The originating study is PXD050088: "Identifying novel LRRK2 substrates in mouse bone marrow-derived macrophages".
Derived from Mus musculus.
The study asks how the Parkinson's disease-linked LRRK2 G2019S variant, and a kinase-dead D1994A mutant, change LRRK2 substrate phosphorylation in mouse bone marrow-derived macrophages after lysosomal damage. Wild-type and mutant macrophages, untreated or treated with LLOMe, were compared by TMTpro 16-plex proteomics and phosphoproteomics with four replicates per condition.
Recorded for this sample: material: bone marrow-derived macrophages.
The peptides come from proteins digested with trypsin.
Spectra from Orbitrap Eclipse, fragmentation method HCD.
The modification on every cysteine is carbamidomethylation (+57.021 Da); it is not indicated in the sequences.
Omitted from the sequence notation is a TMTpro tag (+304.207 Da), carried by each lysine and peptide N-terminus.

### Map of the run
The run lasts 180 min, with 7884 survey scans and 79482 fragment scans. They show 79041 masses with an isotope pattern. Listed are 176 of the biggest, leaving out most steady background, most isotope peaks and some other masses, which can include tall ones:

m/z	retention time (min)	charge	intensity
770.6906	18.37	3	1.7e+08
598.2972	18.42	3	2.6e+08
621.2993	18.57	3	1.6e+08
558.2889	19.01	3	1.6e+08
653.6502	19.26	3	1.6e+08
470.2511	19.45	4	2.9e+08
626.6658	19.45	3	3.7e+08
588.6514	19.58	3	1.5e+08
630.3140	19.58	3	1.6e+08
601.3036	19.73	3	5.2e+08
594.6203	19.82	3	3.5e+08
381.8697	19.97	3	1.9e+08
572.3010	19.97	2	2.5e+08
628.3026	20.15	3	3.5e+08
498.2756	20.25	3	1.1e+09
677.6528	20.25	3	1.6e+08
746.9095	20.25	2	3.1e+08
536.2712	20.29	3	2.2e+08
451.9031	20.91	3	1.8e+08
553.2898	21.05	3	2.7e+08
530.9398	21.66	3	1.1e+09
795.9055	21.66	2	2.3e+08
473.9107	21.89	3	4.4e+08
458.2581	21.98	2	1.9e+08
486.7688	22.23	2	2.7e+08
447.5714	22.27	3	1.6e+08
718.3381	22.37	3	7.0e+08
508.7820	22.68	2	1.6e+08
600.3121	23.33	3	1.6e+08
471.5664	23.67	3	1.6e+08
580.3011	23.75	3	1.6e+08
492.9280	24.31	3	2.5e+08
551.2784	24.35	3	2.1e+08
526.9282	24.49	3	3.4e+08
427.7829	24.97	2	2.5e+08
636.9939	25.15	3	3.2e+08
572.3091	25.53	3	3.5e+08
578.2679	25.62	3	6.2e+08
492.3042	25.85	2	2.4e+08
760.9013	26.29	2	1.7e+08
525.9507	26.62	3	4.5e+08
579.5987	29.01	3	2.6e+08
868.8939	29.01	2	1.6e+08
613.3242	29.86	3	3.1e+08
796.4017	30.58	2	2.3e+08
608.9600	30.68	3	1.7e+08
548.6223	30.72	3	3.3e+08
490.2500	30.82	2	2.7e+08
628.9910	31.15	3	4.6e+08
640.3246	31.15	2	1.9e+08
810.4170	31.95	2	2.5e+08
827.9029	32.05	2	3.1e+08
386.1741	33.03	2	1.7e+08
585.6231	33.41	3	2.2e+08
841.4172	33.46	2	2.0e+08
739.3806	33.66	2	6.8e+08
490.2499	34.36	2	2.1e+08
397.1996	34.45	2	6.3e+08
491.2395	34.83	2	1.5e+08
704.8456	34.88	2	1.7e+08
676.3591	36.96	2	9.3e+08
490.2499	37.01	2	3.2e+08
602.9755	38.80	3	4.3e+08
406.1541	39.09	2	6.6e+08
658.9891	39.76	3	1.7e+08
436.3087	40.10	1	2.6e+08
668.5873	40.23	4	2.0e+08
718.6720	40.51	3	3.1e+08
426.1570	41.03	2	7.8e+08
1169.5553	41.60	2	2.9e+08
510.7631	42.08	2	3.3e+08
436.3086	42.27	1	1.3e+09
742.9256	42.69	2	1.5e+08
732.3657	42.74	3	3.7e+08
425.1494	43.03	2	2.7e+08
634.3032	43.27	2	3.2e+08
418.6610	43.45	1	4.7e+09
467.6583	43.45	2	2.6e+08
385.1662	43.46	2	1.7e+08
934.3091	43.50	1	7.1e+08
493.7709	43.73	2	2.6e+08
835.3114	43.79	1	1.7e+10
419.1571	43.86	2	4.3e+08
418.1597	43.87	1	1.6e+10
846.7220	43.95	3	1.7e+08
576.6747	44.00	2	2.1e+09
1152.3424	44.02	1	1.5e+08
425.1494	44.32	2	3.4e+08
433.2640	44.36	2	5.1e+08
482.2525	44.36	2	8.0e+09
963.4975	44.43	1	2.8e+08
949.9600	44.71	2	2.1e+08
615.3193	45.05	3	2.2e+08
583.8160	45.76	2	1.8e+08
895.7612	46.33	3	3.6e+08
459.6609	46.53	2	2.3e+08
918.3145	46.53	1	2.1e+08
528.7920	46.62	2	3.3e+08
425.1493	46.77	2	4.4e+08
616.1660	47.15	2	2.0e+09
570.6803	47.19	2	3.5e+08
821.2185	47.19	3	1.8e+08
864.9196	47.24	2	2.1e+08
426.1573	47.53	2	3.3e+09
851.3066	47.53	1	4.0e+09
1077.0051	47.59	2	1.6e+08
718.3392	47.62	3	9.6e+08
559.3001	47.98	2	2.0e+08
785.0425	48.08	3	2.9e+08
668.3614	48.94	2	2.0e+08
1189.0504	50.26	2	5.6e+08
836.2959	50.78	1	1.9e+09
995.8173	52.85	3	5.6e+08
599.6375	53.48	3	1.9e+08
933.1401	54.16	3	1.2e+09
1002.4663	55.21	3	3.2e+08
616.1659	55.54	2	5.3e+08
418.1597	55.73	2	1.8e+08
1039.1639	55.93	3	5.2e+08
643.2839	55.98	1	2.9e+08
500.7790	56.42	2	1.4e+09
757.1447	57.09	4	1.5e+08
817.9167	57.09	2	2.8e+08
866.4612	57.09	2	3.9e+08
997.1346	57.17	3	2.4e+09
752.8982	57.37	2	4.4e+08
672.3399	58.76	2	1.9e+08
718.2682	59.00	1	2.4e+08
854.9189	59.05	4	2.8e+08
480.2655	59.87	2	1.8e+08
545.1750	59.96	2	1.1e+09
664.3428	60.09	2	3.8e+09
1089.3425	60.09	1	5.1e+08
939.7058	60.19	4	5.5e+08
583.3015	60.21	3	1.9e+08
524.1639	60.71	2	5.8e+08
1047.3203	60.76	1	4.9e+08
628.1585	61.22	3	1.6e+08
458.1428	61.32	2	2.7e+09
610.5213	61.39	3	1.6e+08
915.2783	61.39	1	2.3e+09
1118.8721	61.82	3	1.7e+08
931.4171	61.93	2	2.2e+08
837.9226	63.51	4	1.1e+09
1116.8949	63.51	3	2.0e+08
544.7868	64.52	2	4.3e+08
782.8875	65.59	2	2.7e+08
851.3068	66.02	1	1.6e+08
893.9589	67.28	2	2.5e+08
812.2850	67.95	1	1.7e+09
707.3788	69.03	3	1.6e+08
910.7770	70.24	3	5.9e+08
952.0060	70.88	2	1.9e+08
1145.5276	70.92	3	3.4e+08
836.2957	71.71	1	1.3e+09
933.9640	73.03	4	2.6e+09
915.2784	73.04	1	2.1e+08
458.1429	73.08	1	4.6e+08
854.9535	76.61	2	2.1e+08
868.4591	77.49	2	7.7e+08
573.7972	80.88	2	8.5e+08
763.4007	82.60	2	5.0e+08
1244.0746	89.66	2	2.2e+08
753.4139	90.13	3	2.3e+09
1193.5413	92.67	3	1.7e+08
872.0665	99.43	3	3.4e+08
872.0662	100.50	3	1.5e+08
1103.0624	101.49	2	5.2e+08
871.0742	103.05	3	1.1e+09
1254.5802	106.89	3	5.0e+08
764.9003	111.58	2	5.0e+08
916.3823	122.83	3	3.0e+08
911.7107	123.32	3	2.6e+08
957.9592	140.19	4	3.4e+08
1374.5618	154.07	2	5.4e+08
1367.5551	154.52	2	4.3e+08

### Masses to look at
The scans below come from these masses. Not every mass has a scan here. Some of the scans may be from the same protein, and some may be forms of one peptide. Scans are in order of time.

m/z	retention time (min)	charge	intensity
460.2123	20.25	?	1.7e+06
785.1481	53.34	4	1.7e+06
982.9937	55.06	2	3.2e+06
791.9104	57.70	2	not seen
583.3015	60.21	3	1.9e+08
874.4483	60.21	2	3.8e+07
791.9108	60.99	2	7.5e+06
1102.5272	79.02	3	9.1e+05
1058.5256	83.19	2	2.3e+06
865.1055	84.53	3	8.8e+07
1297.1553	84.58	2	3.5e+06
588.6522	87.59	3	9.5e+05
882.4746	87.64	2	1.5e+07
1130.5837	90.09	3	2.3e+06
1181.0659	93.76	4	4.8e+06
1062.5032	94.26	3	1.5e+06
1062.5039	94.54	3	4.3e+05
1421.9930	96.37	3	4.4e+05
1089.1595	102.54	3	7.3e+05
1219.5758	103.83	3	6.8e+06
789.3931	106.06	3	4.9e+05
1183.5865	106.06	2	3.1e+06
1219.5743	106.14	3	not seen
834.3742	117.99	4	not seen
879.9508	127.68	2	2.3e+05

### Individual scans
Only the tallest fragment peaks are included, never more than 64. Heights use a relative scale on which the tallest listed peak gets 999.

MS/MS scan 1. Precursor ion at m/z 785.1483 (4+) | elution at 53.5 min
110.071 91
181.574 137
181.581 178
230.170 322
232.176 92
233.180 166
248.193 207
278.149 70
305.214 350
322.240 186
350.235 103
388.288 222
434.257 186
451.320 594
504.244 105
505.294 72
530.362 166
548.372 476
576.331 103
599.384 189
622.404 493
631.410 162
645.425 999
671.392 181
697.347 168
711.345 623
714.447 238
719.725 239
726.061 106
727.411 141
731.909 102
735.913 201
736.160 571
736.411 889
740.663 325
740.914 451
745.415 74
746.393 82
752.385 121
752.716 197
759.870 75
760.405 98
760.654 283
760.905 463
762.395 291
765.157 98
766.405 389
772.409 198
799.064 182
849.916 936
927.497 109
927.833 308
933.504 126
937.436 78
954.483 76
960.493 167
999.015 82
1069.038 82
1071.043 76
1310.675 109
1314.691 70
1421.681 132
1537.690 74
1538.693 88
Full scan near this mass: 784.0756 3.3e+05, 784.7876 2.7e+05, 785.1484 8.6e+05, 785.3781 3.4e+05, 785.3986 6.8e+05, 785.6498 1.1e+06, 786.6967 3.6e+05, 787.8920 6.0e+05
Fragment assignments: 451.320 [y1], 548.372 [y2], 645.425 [y3], 671.392 [y6^2], 434.257 [b1], 505.294 [b2], 576.331 [b3], 762.395 [b5], 1421.681 [b11], 711.345 [b11^2], 759.870 [b12^2], 530.362 [y2-H2O], 714.447 [y4-H3PO4], 622.404 [y6-H3PO4^2], 849.916 [b14-H3PO4^2], 760.654 [p-H3PO4^4], 305.214 [tag ion], 760.905 [p-H3PO4^4 isotope]
Peptide: EAAADTSGREEPPT[+79.9663]PKS[+79.9663]PPK
Match probability: 0.99
From: Formin-like protein 1 (Fmnl1, Q9JL26)

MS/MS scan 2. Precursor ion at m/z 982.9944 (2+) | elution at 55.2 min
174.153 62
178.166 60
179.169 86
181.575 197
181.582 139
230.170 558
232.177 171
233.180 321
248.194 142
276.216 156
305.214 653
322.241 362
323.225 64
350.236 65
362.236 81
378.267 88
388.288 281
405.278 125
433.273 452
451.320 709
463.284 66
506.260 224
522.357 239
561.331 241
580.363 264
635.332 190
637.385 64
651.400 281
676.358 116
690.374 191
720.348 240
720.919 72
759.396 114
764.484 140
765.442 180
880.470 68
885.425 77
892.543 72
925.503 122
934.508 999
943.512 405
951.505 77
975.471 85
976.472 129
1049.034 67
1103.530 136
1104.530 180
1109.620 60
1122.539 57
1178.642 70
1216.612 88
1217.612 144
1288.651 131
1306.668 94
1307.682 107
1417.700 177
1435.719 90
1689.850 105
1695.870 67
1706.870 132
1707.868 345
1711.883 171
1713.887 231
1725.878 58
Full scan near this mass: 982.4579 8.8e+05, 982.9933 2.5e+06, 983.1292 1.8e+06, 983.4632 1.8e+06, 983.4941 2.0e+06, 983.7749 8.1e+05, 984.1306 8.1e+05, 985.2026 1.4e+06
Fragment assignments: 451.320 [y1], 580.363 [y2], 651.400 [y3], 764.484 [y4], 892.543 [y5], 433.273 [b1], 561.331 [b2], 690.374 [b3], 759.396 [b4-H3PO4], 975.471 [b6-H3PO4], 1103.530 [b7-H3PO4], 1216.612 [b8-H3PO4], 405.278 [a1], 305.214 [tag ion], 1104.530 [b7-H3PO4 isotope]
Peptide: QQES[+79.9663]SEQLAEK
Match probability: 0.70
Not ruled out: QQESS[+79.9663]EQLAEK, 0.30
The site of the modification is ambiguous.
From: Supervillin (Svil, Q8K4L3)

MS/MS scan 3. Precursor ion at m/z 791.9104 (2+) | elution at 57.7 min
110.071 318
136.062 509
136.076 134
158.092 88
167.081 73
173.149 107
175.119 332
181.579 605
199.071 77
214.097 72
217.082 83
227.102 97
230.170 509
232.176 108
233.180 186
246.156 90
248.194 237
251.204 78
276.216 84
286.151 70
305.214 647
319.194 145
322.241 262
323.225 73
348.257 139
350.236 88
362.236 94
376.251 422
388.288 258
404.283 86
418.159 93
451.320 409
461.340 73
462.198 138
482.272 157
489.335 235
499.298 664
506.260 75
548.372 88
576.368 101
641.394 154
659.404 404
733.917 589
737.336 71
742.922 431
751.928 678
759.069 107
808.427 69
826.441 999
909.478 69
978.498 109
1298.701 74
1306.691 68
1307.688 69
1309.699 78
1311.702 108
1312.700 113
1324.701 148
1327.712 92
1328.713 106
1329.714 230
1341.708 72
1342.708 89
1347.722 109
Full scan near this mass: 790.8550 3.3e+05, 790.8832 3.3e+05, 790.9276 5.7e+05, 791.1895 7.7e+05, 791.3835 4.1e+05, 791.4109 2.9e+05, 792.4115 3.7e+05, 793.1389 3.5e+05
Fragment assignments: 175.119 [y1], 499.298 [y4], 826.441 [y7], 376.251 [b1], 489.335 [b2], 576.368 [b3], 158.092 [y1-NH3], 286.151 [y2-NH3], 482.272 [y4-NH3], 808.427 [y7-H2O], 909.478 [y8-H3PO4], 659.404 [b4-H3PO4], 348.257 [a1], 461.340 [a2], 548.372 [a3], 742.922 [p-H3PO4^2], 305.214 [tag ion]
Peptide: ALST[+79.9663]PTEPVQR
Match probability: 0.99
From: Proteasome subunit beta type-10 (Psmb10, O35955)

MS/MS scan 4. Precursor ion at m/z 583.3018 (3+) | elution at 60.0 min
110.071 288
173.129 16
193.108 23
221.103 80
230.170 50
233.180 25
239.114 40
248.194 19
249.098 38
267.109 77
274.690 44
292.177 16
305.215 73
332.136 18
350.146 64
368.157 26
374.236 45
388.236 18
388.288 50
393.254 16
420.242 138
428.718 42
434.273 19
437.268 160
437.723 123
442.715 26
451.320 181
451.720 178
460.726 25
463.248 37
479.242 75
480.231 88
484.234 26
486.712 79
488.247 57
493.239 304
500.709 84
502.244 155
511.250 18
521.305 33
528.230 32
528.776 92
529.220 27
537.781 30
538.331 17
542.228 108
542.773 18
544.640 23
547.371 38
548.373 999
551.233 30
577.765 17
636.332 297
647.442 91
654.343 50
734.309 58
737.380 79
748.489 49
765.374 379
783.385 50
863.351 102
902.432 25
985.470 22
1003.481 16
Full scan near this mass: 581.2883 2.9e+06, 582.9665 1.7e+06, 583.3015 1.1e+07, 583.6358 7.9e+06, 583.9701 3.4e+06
Fragment assignments: 451.320 [y1], 548.373 [y2], 274.690 [y2^2], 647.442 [y3], 748.489 [y4], 734.309 [b3], 863.351 [b4], 500.709 [b5^2], 551.233 [b6^2], 434.273 [y5-H2O^2], 521.305 [b2-H3PO4], 636.332 [b3-H3PO4], 765.374 [b4-H3PO4], 902.432 [b5-H3PO4], 451.720 [b5-H3PO4^2], 1003.481 [b6-H3PO4], 502.244 [b6-H3PO4^2], 542.228 [b6-H2O^2], 221.103 [int. HT-H2O], 239.114 [int. HT], 249.098 [int. EH-H2O], 267.109 [int. EH], 350.146 [int. EHT-H2O], 368.157 [int. EHT], 110.071 [imm H], 305.215 [tag ion]
Peptide: S[+79.9663]FDEHTVPK
Match probability: 0.99
From: Supervillin (Svil, Q8K4L3)

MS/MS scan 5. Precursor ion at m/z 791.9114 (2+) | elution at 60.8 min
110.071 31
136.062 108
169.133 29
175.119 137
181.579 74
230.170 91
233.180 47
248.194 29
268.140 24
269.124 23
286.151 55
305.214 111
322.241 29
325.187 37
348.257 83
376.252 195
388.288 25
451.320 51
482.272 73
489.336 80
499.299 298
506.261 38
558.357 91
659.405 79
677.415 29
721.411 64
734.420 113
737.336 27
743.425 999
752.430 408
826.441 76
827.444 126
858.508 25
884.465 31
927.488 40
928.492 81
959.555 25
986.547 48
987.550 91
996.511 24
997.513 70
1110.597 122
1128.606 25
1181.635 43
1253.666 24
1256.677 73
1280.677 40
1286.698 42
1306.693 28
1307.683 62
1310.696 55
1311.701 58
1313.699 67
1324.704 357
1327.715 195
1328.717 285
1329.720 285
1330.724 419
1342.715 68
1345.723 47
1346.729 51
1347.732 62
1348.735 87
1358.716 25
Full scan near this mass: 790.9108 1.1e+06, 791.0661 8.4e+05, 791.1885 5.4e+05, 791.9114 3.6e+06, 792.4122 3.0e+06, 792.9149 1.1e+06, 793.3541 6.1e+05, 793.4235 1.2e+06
The same precursor as scan 3, but 3 min later. A modification may sit on another residue here, which would move the fragments between the two sites. The peaks in common include that scan's b1, b2, y1, y4 and y7.
Fragment assignments: 175.119 [y1], 499.299 [y4], 826.441 [y7], 927.488 [y8], 376.252 [b1], 489.336 [b2], 286.151 [y2-NH3], 482.272 [y4-NH3], 996.511 [y9-H3PO4], 558.357 [b3-H3PO4], 659.405 [b4-H3PO4], 986.547 [b7-H3PO4], 348.257 [a1], 305.214 [tag ion]
Peptide: ALS[+79.9663]TPTEPVQR
Match probability: 0.98
From: Proteasome subunit beta type-10 (Psmb10, O35955)

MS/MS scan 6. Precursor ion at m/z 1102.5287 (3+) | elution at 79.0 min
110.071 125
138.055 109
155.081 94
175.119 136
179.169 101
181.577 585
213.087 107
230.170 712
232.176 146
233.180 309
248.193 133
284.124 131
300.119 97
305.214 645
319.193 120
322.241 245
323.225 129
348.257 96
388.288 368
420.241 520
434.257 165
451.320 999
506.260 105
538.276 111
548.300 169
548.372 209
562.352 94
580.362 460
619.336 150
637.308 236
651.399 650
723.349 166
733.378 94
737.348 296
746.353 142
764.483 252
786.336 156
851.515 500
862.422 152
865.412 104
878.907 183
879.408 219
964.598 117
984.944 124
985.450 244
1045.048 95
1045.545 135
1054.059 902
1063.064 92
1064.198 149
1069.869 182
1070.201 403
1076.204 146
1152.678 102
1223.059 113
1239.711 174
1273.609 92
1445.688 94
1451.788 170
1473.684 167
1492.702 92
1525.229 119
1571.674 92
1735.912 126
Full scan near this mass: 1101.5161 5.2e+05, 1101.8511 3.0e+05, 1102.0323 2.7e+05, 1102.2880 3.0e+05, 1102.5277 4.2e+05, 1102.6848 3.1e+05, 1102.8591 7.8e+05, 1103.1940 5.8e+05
Fragment assignments: 451.320 [y1], 580.362 [y2], 651.399 [y3], 764.483 [y4], 851.515 [y5], 964.598 [y6], 1152.678 [y8], 1239.711 [y9], 1451.788 [y11], 420.241 [b1], 548.300 [b2], 619.336 [b3], 733.378 [b4], 862.422 [b5], 538.276 [b7^2], 1571.674 [b11], 786.336 [b11^2], 562.352 [y2-H2O], 1273.609 [b9-H3PO4], 637.308 [b9-H3PO4^2], 1473.684 [b11-H3PO4], 737.348 [b11-H3PO4^2], 878.907 [b14-H3PO4^2], 984.944 [b16-H3PO4^2], 1069.869 [p-H3PO4^3], 155.081 [int. PG], 213.087 [int. PD], 284.124 [int. EPG], 300.119 [int. PDS], 305.214 [tag ion], 879.408 [b14-H3PO4^2 isotope], 985.450 [b16-H3PO4^2 isotope], 1070.201 [p-H3PO4^3 isotope]
Peptide: DQANEGRES[+79.9663]AEPGEPDSSTLSLAEK
Match probability: 0.99
From: Supervillin (Svil, Q8K4L3)

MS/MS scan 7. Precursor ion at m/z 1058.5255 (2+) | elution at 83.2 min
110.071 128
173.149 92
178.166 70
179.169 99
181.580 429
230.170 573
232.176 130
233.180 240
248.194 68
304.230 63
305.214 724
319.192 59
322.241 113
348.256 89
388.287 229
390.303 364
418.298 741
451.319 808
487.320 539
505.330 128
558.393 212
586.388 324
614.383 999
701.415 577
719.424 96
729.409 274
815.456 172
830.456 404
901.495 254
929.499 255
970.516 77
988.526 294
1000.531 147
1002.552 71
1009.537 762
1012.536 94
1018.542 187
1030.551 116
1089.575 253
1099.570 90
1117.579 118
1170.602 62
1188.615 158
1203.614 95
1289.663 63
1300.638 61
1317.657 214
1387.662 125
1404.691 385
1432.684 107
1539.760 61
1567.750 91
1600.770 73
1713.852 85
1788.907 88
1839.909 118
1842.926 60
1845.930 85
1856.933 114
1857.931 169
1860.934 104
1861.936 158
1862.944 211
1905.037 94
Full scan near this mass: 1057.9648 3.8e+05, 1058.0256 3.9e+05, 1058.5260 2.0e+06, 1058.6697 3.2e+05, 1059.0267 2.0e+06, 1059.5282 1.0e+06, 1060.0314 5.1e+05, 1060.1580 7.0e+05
Fragment assignments: 451.319 [y1], 614.383 [y2], 729.409 [y3], 830.456 [y4], 901.495 [y5], 988.526 [y6], 1089.575 [y7], 1203.614 [y8], 1317.657 [y9], 1432.684 [y10], 418.298 [b1], 970.516 [y6-H2O], 1300.638 [y9-NH3], 1600.770 [y12-H3PO4], 487.320 [b2-H3PO4], 586.388 [b3-H3PO4], 701.415 [b4-H3PO4], 815.456 [b5-H3PO4], 929.499 [b6-H3PO4], 1030.551 [b7-H3PO4], 1117.579 [b8-H3PO4], 1188.615 [b9-H3PO4], 1289.663 [b10-H3PO4], 1404.691 [b11-H3PO4], 1567.750 [b12-H3PO4], 390.303 [a1], 1009.537 [p-H3PO4^2], 305.214 [tag ion]
Peptide: LS[+79.9663]VDNNTSATDYK
Match probability: 0.99
From: Supervillin (Svil, Q8K4L3)

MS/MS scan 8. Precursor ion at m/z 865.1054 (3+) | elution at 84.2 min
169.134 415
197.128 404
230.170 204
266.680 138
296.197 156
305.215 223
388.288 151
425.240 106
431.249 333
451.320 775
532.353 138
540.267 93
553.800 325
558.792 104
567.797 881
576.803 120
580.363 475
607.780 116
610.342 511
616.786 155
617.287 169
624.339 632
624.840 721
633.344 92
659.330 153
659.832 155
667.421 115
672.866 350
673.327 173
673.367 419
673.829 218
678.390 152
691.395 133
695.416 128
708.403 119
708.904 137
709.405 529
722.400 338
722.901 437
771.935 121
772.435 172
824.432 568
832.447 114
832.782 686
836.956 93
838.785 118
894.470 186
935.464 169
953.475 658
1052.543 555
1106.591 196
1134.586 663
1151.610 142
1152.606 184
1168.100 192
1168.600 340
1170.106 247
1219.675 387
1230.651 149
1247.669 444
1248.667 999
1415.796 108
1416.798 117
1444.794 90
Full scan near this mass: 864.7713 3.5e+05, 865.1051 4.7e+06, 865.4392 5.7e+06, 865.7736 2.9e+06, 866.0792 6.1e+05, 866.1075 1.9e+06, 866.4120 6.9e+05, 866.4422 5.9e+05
Fragment assignments: 451.320 [y1], 580.363 [y2], 709.405 [y3], 824.432 [y4], 953.475 [y5], 1052.543 [y6], 1151.610 [y7], 1248.667 [y8], 624.840 [y8^2], 532.353 [b2], 266.680 [b2^2], 695.416 [b3], 616.786 [b8^2], 673.327 [b9^2], 691.395 [y3-H2O], 935.464 [y5-H2O], 1230.651 [y8-H2O], 678.390 [b3-NH3], 431.249 [b5-H3PO4^2], 1134.586 [b8-H3PO4], 567.797 [b8-H3PO4^2], 607.780 [b8-H2O^2], 1247.669 [b9-H3PO4], 624.339 [b9-H3PO4^2], 672.866 [b10-H3PO4^2], 722.400 [b11-H3PO4^2], 771.935 [b12-H3PO4^2], 667.421 [a3], 832.447 [p-H3PO4^3], 169.134 [int. PV-CO], 197.128 [int. PV], 296.197 [int. PVV], 425.240 [int. PVVE], 540.267 [int. PVVED], 305.215 [tag ion], 617.287 [b8^2 isotope], 673.367 [b10-H3PO4^2 isotope], 673.829 [b9^2 isotope], 722.901 [b11-H3PO4^2 isotope], 772.435 [b12-H3PO4^2 isotope], 1152.606 [y7 isotope]
Peptide: ARYPS[+79.9663]GSEIPVVEDEEK
Match probability: 0.95
Not ruled out: ARYPSGS[+79.9663]EIPVVEDEEK, 0.05
The site of the modification is ambiguous.
From: a variant or close relative of Supervillin (Svil, Q8K4L3)

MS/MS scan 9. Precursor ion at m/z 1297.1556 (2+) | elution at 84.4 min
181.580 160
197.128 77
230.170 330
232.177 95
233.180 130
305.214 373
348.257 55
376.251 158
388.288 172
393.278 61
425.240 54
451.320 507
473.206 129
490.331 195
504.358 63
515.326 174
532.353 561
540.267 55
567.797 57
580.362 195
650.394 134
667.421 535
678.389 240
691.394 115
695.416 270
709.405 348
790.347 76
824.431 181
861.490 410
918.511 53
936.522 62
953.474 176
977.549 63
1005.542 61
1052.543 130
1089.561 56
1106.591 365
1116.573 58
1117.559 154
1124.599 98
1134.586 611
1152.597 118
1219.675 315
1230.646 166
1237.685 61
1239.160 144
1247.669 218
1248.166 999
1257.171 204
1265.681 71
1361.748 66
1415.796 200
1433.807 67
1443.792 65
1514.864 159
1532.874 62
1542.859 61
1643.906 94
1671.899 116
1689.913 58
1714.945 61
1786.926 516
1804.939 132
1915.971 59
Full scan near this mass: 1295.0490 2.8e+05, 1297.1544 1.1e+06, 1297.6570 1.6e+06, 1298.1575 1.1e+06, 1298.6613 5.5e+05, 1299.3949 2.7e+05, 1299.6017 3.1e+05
Same neutral mass as scan 8, at another charge and at about the same time. A modification may sit on another residue here, which would move the fragments between the two sites. The peaks in common include scan 8's b2, b3, y1, y2, y3, y4, y5 and y6.
Fragment assignments: 451.320 [y1], 580.362 [y2], 709.405 [y3], 824.431 [y4], 953.474 [y5], 1052.543 [y6], 1361.748 [y9], 376.251 [b1], 532.353 [b2], 695.416 [b3], 936.522 [b6], 691.394 [y3-H2O], 1230.646 [y8-H2O], 515.326 [b2-NH3], 678.389 [b3-NH3], 861.490 [b5-H2O], 918.511 [b6-H2O], 1005.542 [b7-H3PO4], 1134.586 [b8-H3PO4], 567.797 [b8-H3PO4^2], 1247.669 [b9-H3PO4], 1443.792 [b11-H3PO4], 1542.859 [b12-H3PO4], 1671.899 [b13-H3PO4], 1786.926 [b14-H3PO4], 1915.971 [b15-H3PO4], 348.257 [a1], 504.358 [a2], 667.421 [a3], 1248.166 [p-H3PO4^2], 197.128 [int. PV], 425.240 [int. PVVE], 540.267 [int. PVVED], 305.214 [tag ion]
Peptide: ARYPSGS[+79.9663]EIPVVEDEEK
Match probability: 0.90
Not ruled out: ARYPS[+79.9663]GSEIPVVEDEEK, 0.10
The site of the modification is ambiguous.
From: a variant or close relative of Supervillin (Svil, Q8K4L3)

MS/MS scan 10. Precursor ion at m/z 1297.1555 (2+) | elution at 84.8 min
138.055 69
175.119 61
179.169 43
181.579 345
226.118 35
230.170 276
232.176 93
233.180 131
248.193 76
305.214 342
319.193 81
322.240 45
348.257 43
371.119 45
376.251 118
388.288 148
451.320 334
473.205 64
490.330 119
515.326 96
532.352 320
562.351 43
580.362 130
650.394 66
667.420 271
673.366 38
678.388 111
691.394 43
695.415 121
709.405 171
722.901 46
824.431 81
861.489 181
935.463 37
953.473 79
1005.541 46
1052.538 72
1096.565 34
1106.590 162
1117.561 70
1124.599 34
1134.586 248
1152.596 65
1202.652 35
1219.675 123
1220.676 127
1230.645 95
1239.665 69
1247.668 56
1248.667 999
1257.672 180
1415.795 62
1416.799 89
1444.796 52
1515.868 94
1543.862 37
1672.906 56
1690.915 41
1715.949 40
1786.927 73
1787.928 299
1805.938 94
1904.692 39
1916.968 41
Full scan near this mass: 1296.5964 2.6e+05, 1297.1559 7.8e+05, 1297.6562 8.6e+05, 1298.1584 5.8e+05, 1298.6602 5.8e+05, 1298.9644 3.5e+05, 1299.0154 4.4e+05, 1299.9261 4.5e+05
The same precursor as scan 9 and at about the same time. The peaks in common include scan 9's b2, b3, y1, y2, y3, y4, y5 and y6.
Fragment assignments: 451.320 [y1], 580.362 [y2], 709.405 [y3], 824.431 [y4], 953.473 [y5], 1052.538 [y6], 1248.667 [y8], 376.251 [b1], 532.352 [b2], 695.415 [b3], 562.351 [y2-H2O], 691.394 [y3-H2O], 935.463 [y5-H2O], 1230.645 [y8-H2O], 515.326 [b2-NH3], 678.388 [b3-NH3], 861.489 [b5-H2O], 1005.541 [b7-H3PO4], 1134.586 [b8-H3PO4], 1247.668 [b9-H3PO4], 1786.927 [b14-H3PO4], 348.257 [a1], 667.420 [a3], 305.214 [tag ion]
Peptide: ARYPSGS[+79.9663]EIPVVEDEEK
Match probability: 0.50
Not ruled out: ARYPS[+79.9663]GSEIPVVEDEEK, 0.50
The site of the modification is ambiguous.
From: a variant or close relative of Supervillin (Svil, Q8K4L3)

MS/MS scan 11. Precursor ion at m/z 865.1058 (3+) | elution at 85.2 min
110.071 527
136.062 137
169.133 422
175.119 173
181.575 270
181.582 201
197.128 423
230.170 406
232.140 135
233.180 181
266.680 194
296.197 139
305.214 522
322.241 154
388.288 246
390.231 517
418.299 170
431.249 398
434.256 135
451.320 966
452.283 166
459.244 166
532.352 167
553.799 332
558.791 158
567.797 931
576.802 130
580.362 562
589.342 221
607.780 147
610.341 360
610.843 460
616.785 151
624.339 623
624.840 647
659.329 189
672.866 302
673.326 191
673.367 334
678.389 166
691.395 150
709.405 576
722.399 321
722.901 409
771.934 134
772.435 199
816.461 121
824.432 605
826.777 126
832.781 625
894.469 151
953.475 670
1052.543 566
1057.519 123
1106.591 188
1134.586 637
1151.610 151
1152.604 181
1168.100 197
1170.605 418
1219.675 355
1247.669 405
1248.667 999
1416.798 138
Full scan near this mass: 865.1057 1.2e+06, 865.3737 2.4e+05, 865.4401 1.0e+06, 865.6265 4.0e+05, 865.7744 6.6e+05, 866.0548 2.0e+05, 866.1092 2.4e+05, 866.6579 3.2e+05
Same neutral mass as scan 9, at another charge. A modification may sit on another residue here, which would move the fragments between the two sites. Shared peaks include that scan's b2, y1, y2, y3, y4, y5 and y6.
Fragment assignments: 451.320 [y1], 580.362 [y2], 709.405 [y3], 824.432 [y4], 953.475 [y5], 1052.543 [y6], 1151.610 [y7], 1248.667 [y8], 624.840 [y8^2], 532.352 [b2], 266.680 [b2^2], 616.785 [b8^2], 673.326 [b9^2], 691.395 [y3-H2O], 678.389 [b3-NH3], 431.249 [b5-H3PO4^2], 1134.586 [b8-H3PO4], 567.797 [b8-H3PO4^2], 607.780 [b8-H2O^2], 1247.669 [b9-H3PO4], 624.339 [b9-H3PO4^2], 672.866 [b10-H3PO4^2], 722.399 [b11-H3PO4^2], 771.934 [b12-H3PO4^2], 169.133 [int. PV-CO], 197.128 [int. PV], 296.197 [int. PVV], 305.214 [tag ion], 673.367 [b10-H3PO4^2 isotope], 722.901 [b11-H3PO4^2 isotope], 772.435 [b12-H3PO4^2 isotope], 1152.604 [y7 isotope]
Peptide: ARYPS[+79.9663]GSEIPVVEDEEK
Match probability: 0.95
Not ruled out: ARYPSGS[+79.9663]EIPVVEDEEK, 0.05
The site of the modification is ambiguous.
From: a variant or close relative of Supervillin (Svil, Q8K4L3)

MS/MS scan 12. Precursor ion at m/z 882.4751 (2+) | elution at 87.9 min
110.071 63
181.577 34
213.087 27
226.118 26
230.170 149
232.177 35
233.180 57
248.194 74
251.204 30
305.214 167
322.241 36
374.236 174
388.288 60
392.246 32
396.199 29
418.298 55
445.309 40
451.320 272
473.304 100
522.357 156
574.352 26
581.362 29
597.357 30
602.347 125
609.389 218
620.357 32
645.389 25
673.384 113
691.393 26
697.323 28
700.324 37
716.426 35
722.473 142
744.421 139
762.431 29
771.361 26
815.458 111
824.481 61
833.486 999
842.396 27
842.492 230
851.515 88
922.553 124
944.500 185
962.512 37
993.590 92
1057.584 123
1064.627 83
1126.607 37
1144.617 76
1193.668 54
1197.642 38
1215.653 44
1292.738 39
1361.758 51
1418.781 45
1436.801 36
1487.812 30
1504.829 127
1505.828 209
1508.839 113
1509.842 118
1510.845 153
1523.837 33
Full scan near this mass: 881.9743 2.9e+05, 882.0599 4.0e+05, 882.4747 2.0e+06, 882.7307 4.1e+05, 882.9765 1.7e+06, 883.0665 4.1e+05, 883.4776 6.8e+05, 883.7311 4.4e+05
Fragment assignments: 451.320 [y1], 522.357 [y2], 609.389 [y3], 722.473 [y4], 851.515 [y5], 922.553 [y6], 993.590 [y7], 1064.627 [y8], 1193.668 [y9], 1292.738 [y10], 700.324 [b3], 771.361 [b4], 842.396 [b5], 473.304 [b2-H3PO4], 602.347 [b3-H3PO4], 673.384 [b4-H3PO4], 744.421 [b5-H3PO4], 815.458 [b6-H3PO4], 944.500 [b7-H3PO4], 1057.584 [b8-H3PO4], 1144.617 [b9-H3PO4], 1215.653 [b10-H3PO4], 833.486 [p-H3PO4^2], 305.214 [tag ion]
Peptide: S[+79.9663]VEAAAELSAK
Match probability: 0.99
From: Parathymosin (Ptms, Q9D0J8)

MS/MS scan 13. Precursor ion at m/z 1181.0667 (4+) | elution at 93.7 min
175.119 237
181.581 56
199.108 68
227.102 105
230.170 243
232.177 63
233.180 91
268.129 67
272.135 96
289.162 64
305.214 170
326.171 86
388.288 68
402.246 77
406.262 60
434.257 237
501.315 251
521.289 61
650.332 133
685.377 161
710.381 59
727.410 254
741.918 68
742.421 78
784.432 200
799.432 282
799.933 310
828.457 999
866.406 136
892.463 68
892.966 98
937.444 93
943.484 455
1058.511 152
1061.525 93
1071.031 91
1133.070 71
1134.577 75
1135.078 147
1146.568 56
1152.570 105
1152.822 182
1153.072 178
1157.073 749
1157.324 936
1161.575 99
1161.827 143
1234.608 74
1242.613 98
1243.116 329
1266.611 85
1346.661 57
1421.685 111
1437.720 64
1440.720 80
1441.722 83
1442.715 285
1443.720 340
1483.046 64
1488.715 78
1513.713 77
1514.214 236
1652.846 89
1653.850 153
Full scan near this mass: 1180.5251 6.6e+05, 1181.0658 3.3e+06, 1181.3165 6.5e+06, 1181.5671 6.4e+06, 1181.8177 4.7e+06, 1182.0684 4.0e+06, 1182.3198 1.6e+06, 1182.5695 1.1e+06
Fragment assignments: 175.119 [y1], 289.162 [y2], 402.246 [y3], 501.315 [y4], 727.410 [y6], 828.457 [y7], 943.484 [y8], 1058.511 [y9], 1442.715 [y13], 1652.846 [y15], 1134.577 [y21^2], 1242.613 [y23^2], 434.257 [b1], 521.289 [b2], 650.332 [b3], 866.406 [b5], 937.444 [b6], 685.377 [b7^2], 741.918 [b8^2], 799.432 [b9^2], 892.463 [b11^2], 272.135 [y2-NH3], 710.381 [y6-NH3], 1513.713 [y29-H3PO4^2], 406.262 [a1], 199.108 [int. PT], 227.102 [int. PE], 326.171 [int. PEV], 305.214 [tag ion], 742.421 [b8^2 isotope], 799.933 [b9^2 isotope], 892.966 [b11^2 isotope], 1135.078 [y21^2 isotope], 1443.720 [y13 isotope], 1514.214 [y29-H3PO4^2 isotope], 1653.850 [y15 isotope]
Peptide: ESESEAKLDGETAS[+79.9663]DSESRAETAPLPTSVDDTPEVLNR
Match probability: 0.55
Not ruled out: ESESEAKLDGET[+79.9663]ASDSESRAETAPLPTSVDDTPEVLNR, 0.30; ESESEAKLDGETASDS[+79.9663]ESRAETAPLPTSVDDTPEVLNR, 0.05
The site of the modification is ambiguous.
From: Phosphatidate cytidylyltransferase 2 (Cds2, Q99L43)

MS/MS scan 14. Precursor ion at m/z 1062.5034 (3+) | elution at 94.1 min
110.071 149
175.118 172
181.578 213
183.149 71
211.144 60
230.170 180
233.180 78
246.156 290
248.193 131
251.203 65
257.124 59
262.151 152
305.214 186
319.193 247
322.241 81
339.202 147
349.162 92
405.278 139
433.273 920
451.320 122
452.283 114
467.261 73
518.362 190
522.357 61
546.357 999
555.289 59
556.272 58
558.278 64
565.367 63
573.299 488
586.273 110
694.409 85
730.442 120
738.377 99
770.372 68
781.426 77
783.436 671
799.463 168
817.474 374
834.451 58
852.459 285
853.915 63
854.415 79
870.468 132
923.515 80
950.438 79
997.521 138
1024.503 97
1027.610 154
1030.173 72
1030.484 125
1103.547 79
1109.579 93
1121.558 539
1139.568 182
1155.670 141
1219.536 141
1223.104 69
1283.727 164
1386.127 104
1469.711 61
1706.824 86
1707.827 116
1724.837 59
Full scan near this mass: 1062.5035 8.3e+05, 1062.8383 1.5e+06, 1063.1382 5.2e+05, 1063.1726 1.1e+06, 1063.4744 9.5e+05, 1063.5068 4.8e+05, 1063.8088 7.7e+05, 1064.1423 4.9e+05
Fragment assignments: 175.118 [y1], 246.156 [y2], 573.299 [y5], 783.436 [y7], 950.438 [y8], 1219.536 [y11], 433.273 [b1], 546.357 [b2], 730.442 [b4], 817.474 [b5], 1027.610 [b7], 1155.670 [b8], 1283.727 [b9], 555.289 [y5-H2O], 556.272 [y5-NH3], 852.459 [y8-H3PO4], 1024.503 [y10-H3PO4], 1121.558 [y11-H3PO4], 1469.711 [y14-H3PO4], 799.463 [b5-H2O], 405.278 [a1], 518.362 [a2], 183.149 [int. IP-CO], 211.144 [int. IP], 257.124 [int. QQ], 339.202 [int. PLQ], 349.162 [int. PNH], 467.261 [int. PLQQ], 110.071 [imm H], 305.214 [tag ion]
Peptide: QIPSSPLQQPAS[+79.9663]PNHPGDS[+79.9663]PLPTEAR
Match probability: 0.99
From: Supervillin (Svil, Q8K4L3)

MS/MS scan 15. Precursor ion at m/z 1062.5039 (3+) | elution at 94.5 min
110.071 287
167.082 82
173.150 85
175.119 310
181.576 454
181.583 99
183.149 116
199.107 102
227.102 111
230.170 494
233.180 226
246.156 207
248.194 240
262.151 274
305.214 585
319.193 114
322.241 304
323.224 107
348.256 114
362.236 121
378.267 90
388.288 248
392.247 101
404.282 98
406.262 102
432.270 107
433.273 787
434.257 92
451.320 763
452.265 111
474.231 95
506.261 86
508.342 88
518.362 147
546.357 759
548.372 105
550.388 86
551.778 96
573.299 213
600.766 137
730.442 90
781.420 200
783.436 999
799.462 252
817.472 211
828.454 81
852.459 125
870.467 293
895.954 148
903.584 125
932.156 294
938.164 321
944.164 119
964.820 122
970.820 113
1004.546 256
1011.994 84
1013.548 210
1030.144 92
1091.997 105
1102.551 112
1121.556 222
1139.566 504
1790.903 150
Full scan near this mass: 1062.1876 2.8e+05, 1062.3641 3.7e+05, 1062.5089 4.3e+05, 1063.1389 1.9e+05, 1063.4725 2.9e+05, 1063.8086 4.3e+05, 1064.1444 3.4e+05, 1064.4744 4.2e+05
Same precursor as scan 14 and at about the same time. A modification may sit on another residue here, which would move the fragments between the two sites. Recurring here: scan 14's b1, b2, b4, y1, y2, y5 and y7.
Fragment assignments: 175.119 [y1], 246.156 [y2], 573.299 [y5], 783.436 [y7], 870.467 [y8], 1139.566 [y11], 433.273 [b1], 546.357 [b2], 730.442 [b4], 852.459 [y8-H2O], 1121.556 [y11-H2O], 799.462 [b5-H3PO4], 1091.997 [b17-H2O^2], 518.362 [a2], 110.071 [imm H], 305.214 [tag ion]
Peptide: QIPSS[+79.9663]PLQQPAS[+79.9663]PNHPGDSPLPTEAR
Match probability: 0.85
Not ruled out: other, 0.15
From: Supervillin (Svil, Q8K4L3)

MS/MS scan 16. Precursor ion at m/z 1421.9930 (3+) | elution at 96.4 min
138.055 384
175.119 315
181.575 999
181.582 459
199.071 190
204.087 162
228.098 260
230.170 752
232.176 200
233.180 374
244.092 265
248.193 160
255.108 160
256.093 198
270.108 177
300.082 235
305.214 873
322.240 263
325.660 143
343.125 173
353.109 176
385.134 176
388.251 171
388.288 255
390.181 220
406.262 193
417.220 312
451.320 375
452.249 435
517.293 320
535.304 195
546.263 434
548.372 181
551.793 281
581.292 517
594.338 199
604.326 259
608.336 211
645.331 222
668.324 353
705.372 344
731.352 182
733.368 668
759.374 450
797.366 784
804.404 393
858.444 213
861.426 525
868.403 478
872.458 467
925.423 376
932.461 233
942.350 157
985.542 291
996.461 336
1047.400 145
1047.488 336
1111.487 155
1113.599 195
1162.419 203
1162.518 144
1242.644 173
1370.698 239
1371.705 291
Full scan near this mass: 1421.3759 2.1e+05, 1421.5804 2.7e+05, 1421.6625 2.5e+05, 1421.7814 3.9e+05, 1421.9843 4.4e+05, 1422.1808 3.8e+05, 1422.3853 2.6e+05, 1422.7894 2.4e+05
Fragment assignments: 175.119 [y1], 417.220 [y3], 546.263 [y4], 645.331 [y5], 759.374 [y6], 872.458 [y7], 985.542 [y8], 1113.599 [y9], 1242.644 [y10], 1370.698 [y11], 406.262 [b1], 535.304 [b2], 517.293 [b2-H2O], 604.326 [b3-H3PO4], 551.793 [b8-H3PO4^2], 608.336 [b9-H3PO4^2], 733.368 [b11-H2O^2], 858.444 [b14-H3PO4^2], 305.214 [tag ion], 1371.705 [y11 isotope]
Peptide: TES[+79.9663]GPRTSLVASQDCTPLGSNM[+15.9949]SDQEQLLNVENQR via the M+2 peak
Match probability: 0.70
Not ruled out: TESGPRT[+79.9663]SLVASQDCTPLGSNM[+15.9949]SDQEQLLNVENQR via the M+2 peak, 0.10; TESGPRTS[+79.9663]LVASQDCTPLGSNM[+15.9949]SDQEQLLNVENQR via the M+2 peak, 0.05
The site of the modification is ambiguous.
From: Supervillin (Svil, Q8K4L3)

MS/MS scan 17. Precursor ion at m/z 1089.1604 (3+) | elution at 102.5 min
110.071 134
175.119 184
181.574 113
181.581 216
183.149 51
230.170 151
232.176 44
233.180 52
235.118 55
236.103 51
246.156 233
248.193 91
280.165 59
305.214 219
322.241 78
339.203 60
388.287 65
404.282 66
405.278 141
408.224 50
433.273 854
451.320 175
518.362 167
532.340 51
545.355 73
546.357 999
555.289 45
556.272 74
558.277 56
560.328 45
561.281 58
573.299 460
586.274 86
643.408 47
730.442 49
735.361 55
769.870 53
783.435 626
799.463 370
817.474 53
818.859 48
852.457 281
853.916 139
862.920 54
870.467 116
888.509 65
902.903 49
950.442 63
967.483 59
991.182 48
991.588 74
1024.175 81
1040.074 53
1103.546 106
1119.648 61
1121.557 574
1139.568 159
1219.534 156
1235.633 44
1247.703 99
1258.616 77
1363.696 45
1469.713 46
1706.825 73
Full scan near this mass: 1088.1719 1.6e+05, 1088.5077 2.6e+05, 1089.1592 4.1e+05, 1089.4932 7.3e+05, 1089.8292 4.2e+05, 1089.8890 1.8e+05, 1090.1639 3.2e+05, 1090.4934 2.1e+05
Relative to scan 15, the neutral mass is about 79.97 Da heavier. The peaks in common include scan 15's b1, b2, b4, y1, y2, y5 and y7. Moved by the same mass: scan 15's y8 to 950.442, y11 to 1219.534.
Fragment assignments: 175.119 [y1], 246.156 [y2], 573.299 [y5], 783.435 [y7], 950.442 [y8], 1219.534 [y11], 433.273 [b1], 546.357 [b2], 643.408 [b3], 730.442 [b4], 1235.633 [b8], 1363.696 [b9], 555.289 [y5-H2O], 556.272 [y5-NH3], 852.457 [y8-H3PO4], 967.483 [y9-H3PO4], 1121.557 [y11-H3PO4], 561.281 [y11-H3PO4^2], 1258.616 [y12-H3PO4], 1469.713 [y14-H3PO4], 735.361 [y14-H3PO4^2], 818.859 [y15-H3PO4^2], 902.903 [y17-H3PO4^2], 799.463 [b5-H3PO4], 405.278 [a1], 518.362 [a2], 235.118 [int. HP], 339.203 [int. PLQ], 110.071 [imm H], 305.214 [tag ion]
Peptide: QIPSS[+79.9663]PLQQPAS[+79.9663]PNHPGDS[+79.9663]PLPTEAR
Match probability: 0.85
Not ruled out: other, 0.15
From: Supervillin (Svil, Q8K4L3)

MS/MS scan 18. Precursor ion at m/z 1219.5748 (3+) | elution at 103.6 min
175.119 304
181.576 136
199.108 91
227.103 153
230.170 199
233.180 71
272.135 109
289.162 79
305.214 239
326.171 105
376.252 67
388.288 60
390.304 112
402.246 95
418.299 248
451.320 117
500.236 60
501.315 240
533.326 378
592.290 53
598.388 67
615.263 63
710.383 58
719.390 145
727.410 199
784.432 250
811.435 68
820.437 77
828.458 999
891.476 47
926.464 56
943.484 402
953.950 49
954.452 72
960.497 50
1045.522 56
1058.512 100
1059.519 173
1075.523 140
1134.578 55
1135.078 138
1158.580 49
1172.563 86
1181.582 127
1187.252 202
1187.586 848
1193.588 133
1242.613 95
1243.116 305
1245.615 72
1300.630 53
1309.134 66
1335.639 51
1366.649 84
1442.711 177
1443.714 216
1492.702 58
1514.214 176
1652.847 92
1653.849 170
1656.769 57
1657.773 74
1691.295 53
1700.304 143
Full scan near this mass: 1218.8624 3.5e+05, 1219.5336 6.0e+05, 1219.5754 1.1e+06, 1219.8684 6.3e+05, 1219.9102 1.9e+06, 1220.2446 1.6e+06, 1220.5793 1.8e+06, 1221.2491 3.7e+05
Fragment assignments: 175.119 [y1], 289.162 [y2], 402.246 [y3], 501.315 [y4], 727.410 [y6], 828.458 [y7], 943.484 [y8], 1058.512 [y9], 1442.711 [y13], 1652.847 [y15], 1134.578 [y21^2], 1242.613 [y23^2], 418.299 [b1], 533.326 [b2], 719.390 [b4], 820.437 [b5], 891.476 [b6], 272.135 [y2-NH3], 710.383 [y6-NH3], 811.435 [y7-NH3], 926.464 [y8-NH3], 960.497 [b7-H3PO4], 1075.523 [b8-H3PO4], 953.950 [b16-H3PO4^2], 390.304 [a1], 199.108 [int. PT], 227.103 [int. PE], 326.171 [int. PEV], 500.236 [int. PTSVD], 615.263 [int. PTSVDD], 305.214 [tag ion], 954.452 [b16-H3PO4^2 isotope], 1135.078 [y21^2 isotope], 1443.714 [y13 isotope], 1653.849 [y15 isotope]
Peptide: LDGETAS[+79.9663]DSESRAETAPLPTSVDDTPEVLNR
Match probability: 0.95
From: Phosphatidate cytidylyltransferase 2 (Cds2, Q99L43)

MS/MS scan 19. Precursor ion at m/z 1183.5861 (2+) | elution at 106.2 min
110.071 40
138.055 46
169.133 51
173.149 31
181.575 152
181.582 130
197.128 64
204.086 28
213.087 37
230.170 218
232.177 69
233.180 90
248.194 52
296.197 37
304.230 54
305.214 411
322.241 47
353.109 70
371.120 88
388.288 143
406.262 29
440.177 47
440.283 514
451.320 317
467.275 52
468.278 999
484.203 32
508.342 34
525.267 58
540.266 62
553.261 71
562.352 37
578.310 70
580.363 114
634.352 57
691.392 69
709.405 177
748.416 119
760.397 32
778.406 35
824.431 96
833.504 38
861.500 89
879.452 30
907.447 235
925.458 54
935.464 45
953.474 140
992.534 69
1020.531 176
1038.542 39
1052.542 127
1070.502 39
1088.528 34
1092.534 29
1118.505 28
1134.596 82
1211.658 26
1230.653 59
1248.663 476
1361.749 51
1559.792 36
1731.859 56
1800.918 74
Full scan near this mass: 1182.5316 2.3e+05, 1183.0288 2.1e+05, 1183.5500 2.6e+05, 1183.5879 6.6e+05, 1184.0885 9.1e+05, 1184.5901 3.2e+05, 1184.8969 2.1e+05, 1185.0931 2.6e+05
Against scan 8, this peptide measures about 227.14 Da lighter. Shared peaks include scan 8's y1, y2, y3, y4, y5, y6 and y8. Shifted by that mass: scan 8's b3 to 468.278 (b1 here).
Fragment assignments: 451.320 [y1], 580.363 [y2], 709.405 [y3], 824.431 [y4], 953.474 [y5], 1052.542 [y6], 1248.663 [y8], 1361.749 [y9], 468.278 [b1], 1118.505 [b7], 562.352 [y2-H2O], 691.392 [y3-H2O], 935.464 [y5-H2O], 1230.653 [y8-H2O], 1800.918 [y14-H3PO4], 634.352 [b3-H3PO4], 778.406 [b5-H3PO4], 907.447 [b6-H3PO4], 1020.531 [b7-H3PO4], 1559.792 [b12-H3PO4], 440.283 [a1], 1134.596 [p-H3PO4^2], 169.133 [int. PV-CO], 197.128 [int. PV], 296.197 [int. PVV], 540.266 [int. PVVED], 305.214 [tag ion]
Peptide: YPS[+79.9663]GSEIPVVEDEEK
Match probability: 0.85
Not ruled out: YPSGS[+79.9663]EIPVVEDEEK, 0.10
The site of the modification is ambiguous.
From: Supervillin (Svil, Q8K4L3)

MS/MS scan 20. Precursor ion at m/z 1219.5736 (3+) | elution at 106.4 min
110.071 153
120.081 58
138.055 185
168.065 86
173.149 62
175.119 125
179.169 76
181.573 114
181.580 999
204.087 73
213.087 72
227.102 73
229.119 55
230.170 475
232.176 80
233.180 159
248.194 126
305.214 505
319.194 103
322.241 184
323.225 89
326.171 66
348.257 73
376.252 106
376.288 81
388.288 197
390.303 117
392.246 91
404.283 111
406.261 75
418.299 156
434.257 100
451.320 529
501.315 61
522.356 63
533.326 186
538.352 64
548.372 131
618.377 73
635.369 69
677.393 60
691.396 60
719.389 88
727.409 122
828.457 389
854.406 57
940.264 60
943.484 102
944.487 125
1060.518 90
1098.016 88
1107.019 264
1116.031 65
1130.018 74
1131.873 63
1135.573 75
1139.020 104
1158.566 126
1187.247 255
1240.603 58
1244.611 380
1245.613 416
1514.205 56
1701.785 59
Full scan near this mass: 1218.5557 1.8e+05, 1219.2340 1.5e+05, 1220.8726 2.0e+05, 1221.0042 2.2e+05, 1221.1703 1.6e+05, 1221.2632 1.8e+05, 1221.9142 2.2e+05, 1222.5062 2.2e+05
Fragment assignments: 175.119 [y1], 501.315 [y4], 727.409 [y6], 828.457 [y7], 943.484 [y8], 1244.611 [y11], 418.299 [b1], 533.326 [b2], 719.389 [b4], 390.303 [a1], 691.396 [a4], 305.214 [tag ion], 1245.613 [y11 isotope]
Peptide: LDGET[+79.9663]ASDSESRAETAPLPTSVDDTPEVLNR
Match probability: 0.45
Not ruled out: LDGETAS[+79.9663]DSESRAETAPLPTSVDDTPEVLNR, 0.30; LDGETASDS[+79.9663]ESRAETAPLPTSVDDTPEVLNR, 0.10; other, 0.15
The site of the modification is ambiguous.
From: Phosphatidate cytidylyltransferase 2 (Cds2, Q99L43), if the peptide is right

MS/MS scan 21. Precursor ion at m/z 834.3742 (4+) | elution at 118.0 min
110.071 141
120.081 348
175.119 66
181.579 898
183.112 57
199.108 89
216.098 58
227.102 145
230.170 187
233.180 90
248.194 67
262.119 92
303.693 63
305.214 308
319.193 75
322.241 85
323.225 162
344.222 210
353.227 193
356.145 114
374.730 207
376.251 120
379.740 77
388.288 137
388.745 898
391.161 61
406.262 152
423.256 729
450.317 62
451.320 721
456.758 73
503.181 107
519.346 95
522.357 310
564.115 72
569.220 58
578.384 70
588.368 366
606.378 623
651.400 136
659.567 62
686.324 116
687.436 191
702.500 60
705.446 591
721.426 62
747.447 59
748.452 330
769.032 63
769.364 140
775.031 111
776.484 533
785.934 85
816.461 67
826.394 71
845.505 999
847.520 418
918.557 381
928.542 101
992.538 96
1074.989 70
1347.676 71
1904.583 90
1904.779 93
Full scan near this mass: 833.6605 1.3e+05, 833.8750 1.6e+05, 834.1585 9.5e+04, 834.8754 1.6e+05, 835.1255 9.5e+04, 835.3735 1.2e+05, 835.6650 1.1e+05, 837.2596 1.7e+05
Fragment assignments: 406.262 [b1], 606.378 [b3], 705.446 [b4], 776.484 [b5], 588.368 [b3-H2O], 687.436 [b4-H2O], 845.505 [b6-H3PO4], 578.384 [a3], 305.214 [tag ion]
Peptide: TSLVAS[+79.9663]QDCTPLGSNMSDQEQLLNVEN
Match probability: 0.45
Not ruled out: TSLVASQDCT[+79.9663]PLGSNMSDQEQLLNVEN, 0.10; other, 0.45
The site of the modification is ambiguous.
From: Supervillin (Svil, Q8K4L3), if the peptide is right

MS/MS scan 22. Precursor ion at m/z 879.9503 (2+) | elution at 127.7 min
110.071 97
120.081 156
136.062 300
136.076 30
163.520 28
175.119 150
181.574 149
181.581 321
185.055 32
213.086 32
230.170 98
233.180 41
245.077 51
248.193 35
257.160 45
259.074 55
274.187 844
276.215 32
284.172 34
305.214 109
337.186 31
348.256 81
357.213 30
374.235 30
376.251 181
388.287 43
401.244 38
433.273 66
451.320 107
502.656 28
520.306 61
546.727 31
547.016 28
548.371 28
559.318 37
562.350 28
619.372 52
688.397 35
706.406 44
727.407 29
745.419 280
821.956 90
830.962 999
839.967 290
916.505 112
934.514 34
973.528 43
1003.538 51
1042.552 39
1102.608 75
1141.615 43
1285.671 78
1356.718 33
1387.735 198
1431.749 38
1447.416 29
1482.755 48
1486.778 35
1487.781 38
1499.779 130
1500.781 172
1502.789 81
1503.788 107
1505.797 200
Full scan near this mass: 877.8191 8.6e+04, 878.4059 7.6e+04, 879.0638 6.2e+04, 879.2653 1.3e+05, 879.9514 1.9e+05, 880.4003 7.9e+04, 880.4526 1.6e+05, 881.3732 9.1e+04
Fragment assignments: 175.119 [y1], 274.187 [y2], 559.318 [y5], 745.419 [y7], 973.528 [y9], 376.251 [b1], 433.273 [b2], 520.306 [b3], 619.372 [b4], 257.160 [y2-NH3], 727.407 [y7-H2O], 1042.552 [y10-H3PO4], 1141.615 [y11-H3PO4], 1285.671 [y13-H3PO4], 688.397 [b5-H3PO4], 916.505 [b7-H3PO4], 1003.538 [b8-H3PO4], 1102.608 [b9-H3PO4], 1387.735 [b12-H3PO4], 348.256 [a1], 830.962 [p-H3PO4^2], 357.213 [int. SVLG], 305.214 [tag ion]
Peptide: AGSVS[+79.9663]LDSVLGDVR
Match probability: 0.95
From: Formin-like protein 1 (Fmnl1, Q9JL26)

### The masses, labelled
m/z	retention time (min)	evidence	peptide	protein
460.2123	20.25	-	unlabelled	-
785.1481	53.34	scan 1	EAAADTSGREEPPT[+79.9663]PKS[+79.9663]PPK	Fmnl1
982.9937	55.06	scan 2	QQES[+79.9663]SEQLAEK (site uncertain)	Svil
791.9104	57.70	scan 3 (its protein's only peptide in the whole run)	ALST[+79.9663]PTEPVQR	Psmb10 (rests on one peptide)
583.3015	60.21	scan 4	S[+79.9663]FDEHTVPK	Svil
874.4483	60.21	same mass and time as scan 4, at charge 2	S[+79.9663]FDEHTVPK	Svil
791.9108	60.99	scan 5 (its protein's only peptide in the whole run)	ALS[+79.9663]TPTEPVQR	Psmb10 (rests on one peptide)
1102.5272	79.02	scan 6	DQANEGRES[+79.9663]AEPGEPDSSTLSLAEK	Svil
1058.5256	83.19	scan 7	LS[+79.9663]VDNNTSATDYK	Svil
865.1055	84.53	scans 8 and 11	ARYPS[+79.9663]GSEIPVVEDEEK (site uncertain)	a variant or close relative of Svil
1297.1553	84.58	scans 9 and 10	ARYPSGS[+79.9663]EIPVVEDEEK (site uncertain)	a variant or close relative of Svil
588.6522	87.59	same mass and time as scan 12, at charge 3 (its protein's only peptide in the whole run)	S[+79.9663]VEAAAELSAK	Ptms (rests on one peptide)
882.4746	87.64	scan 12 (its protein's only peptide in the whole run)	S[+79.9663]VEAAAELSAK	Ptms (rests on one peptide)
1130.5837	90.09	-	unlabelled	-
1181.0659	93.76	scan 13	ESESEAKLDGETAS[+79.9663]DSESRAETAPLPTSVDDTPEVLNR (site uncertain)	Cds2
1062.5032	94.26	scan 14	QIPSSPLQQPAS[+79.9663]PNHPGDS[+79.9663]PLPTEAR	Svil
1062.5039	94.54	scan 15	QIPSS[+79.9663]PLQQPAS[+79.9663]PNHPGDSPLPTEAR	Svil
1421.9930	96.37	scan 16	TES[+79.9663]GPRTSLVASQDCTPLGSNM[+15.9949]SDQEQLLNVENQR via the M+2 peak (site uncertain)	Svil
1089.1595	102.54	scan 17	QIPSS[+79.9663]PLQQPAS[+79.9663]PNHPGDS[+79.9663]PLPTEAR	Svil
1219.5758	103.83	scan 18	LDGETAS[+79.9663]DSESRAETAPLPTSVDDTPEVLNR	Cds2
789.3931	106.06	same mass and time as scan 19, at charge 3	YPS[+79.9663]GSEIPVVEDEEK (site uncertain)	Svil
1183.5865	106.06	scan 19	YPS[+79.9663]GSEIPVVEDEEK (site uncertain)	Svil
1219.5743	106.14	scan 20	LDGET[+79.9663]ASDSESRAETAPLPTSVDDTPEVLNR (only a guess)	Cds2, if the peptide is right
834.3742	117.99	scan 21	TSLVAS[+79.9663]QDCTPLGSNMSDQEQLLNVEN (only a guess)	Svil, if the peptide is right
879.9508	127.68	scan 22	AGSVS[+79.9663]LDSVLGDVR	Fmnl1

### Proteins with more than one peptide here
- Scans 1 and 22: 2 peptides of Formin-like protein 1 (Fmnl1, Q9JL26). These scans cover residues 902-915 and 1005-1024 of its 1094 residues.
- Scans 2, 4, 6, 7, 8, 9, 10, 11, 14, 15, 16, 17 and 19: 8 peptides of Supervillin (Svil, Q8K4L3) or of its close relatives. Scan 21 may belong here too.
- Scans 13 and 18: 2 peptides of Phosphatidate cytidylyltransferase 2 (Cds2, Q99L43). These scans cover residues 19-56 of its 444 residues. Scan 20 may belong here too.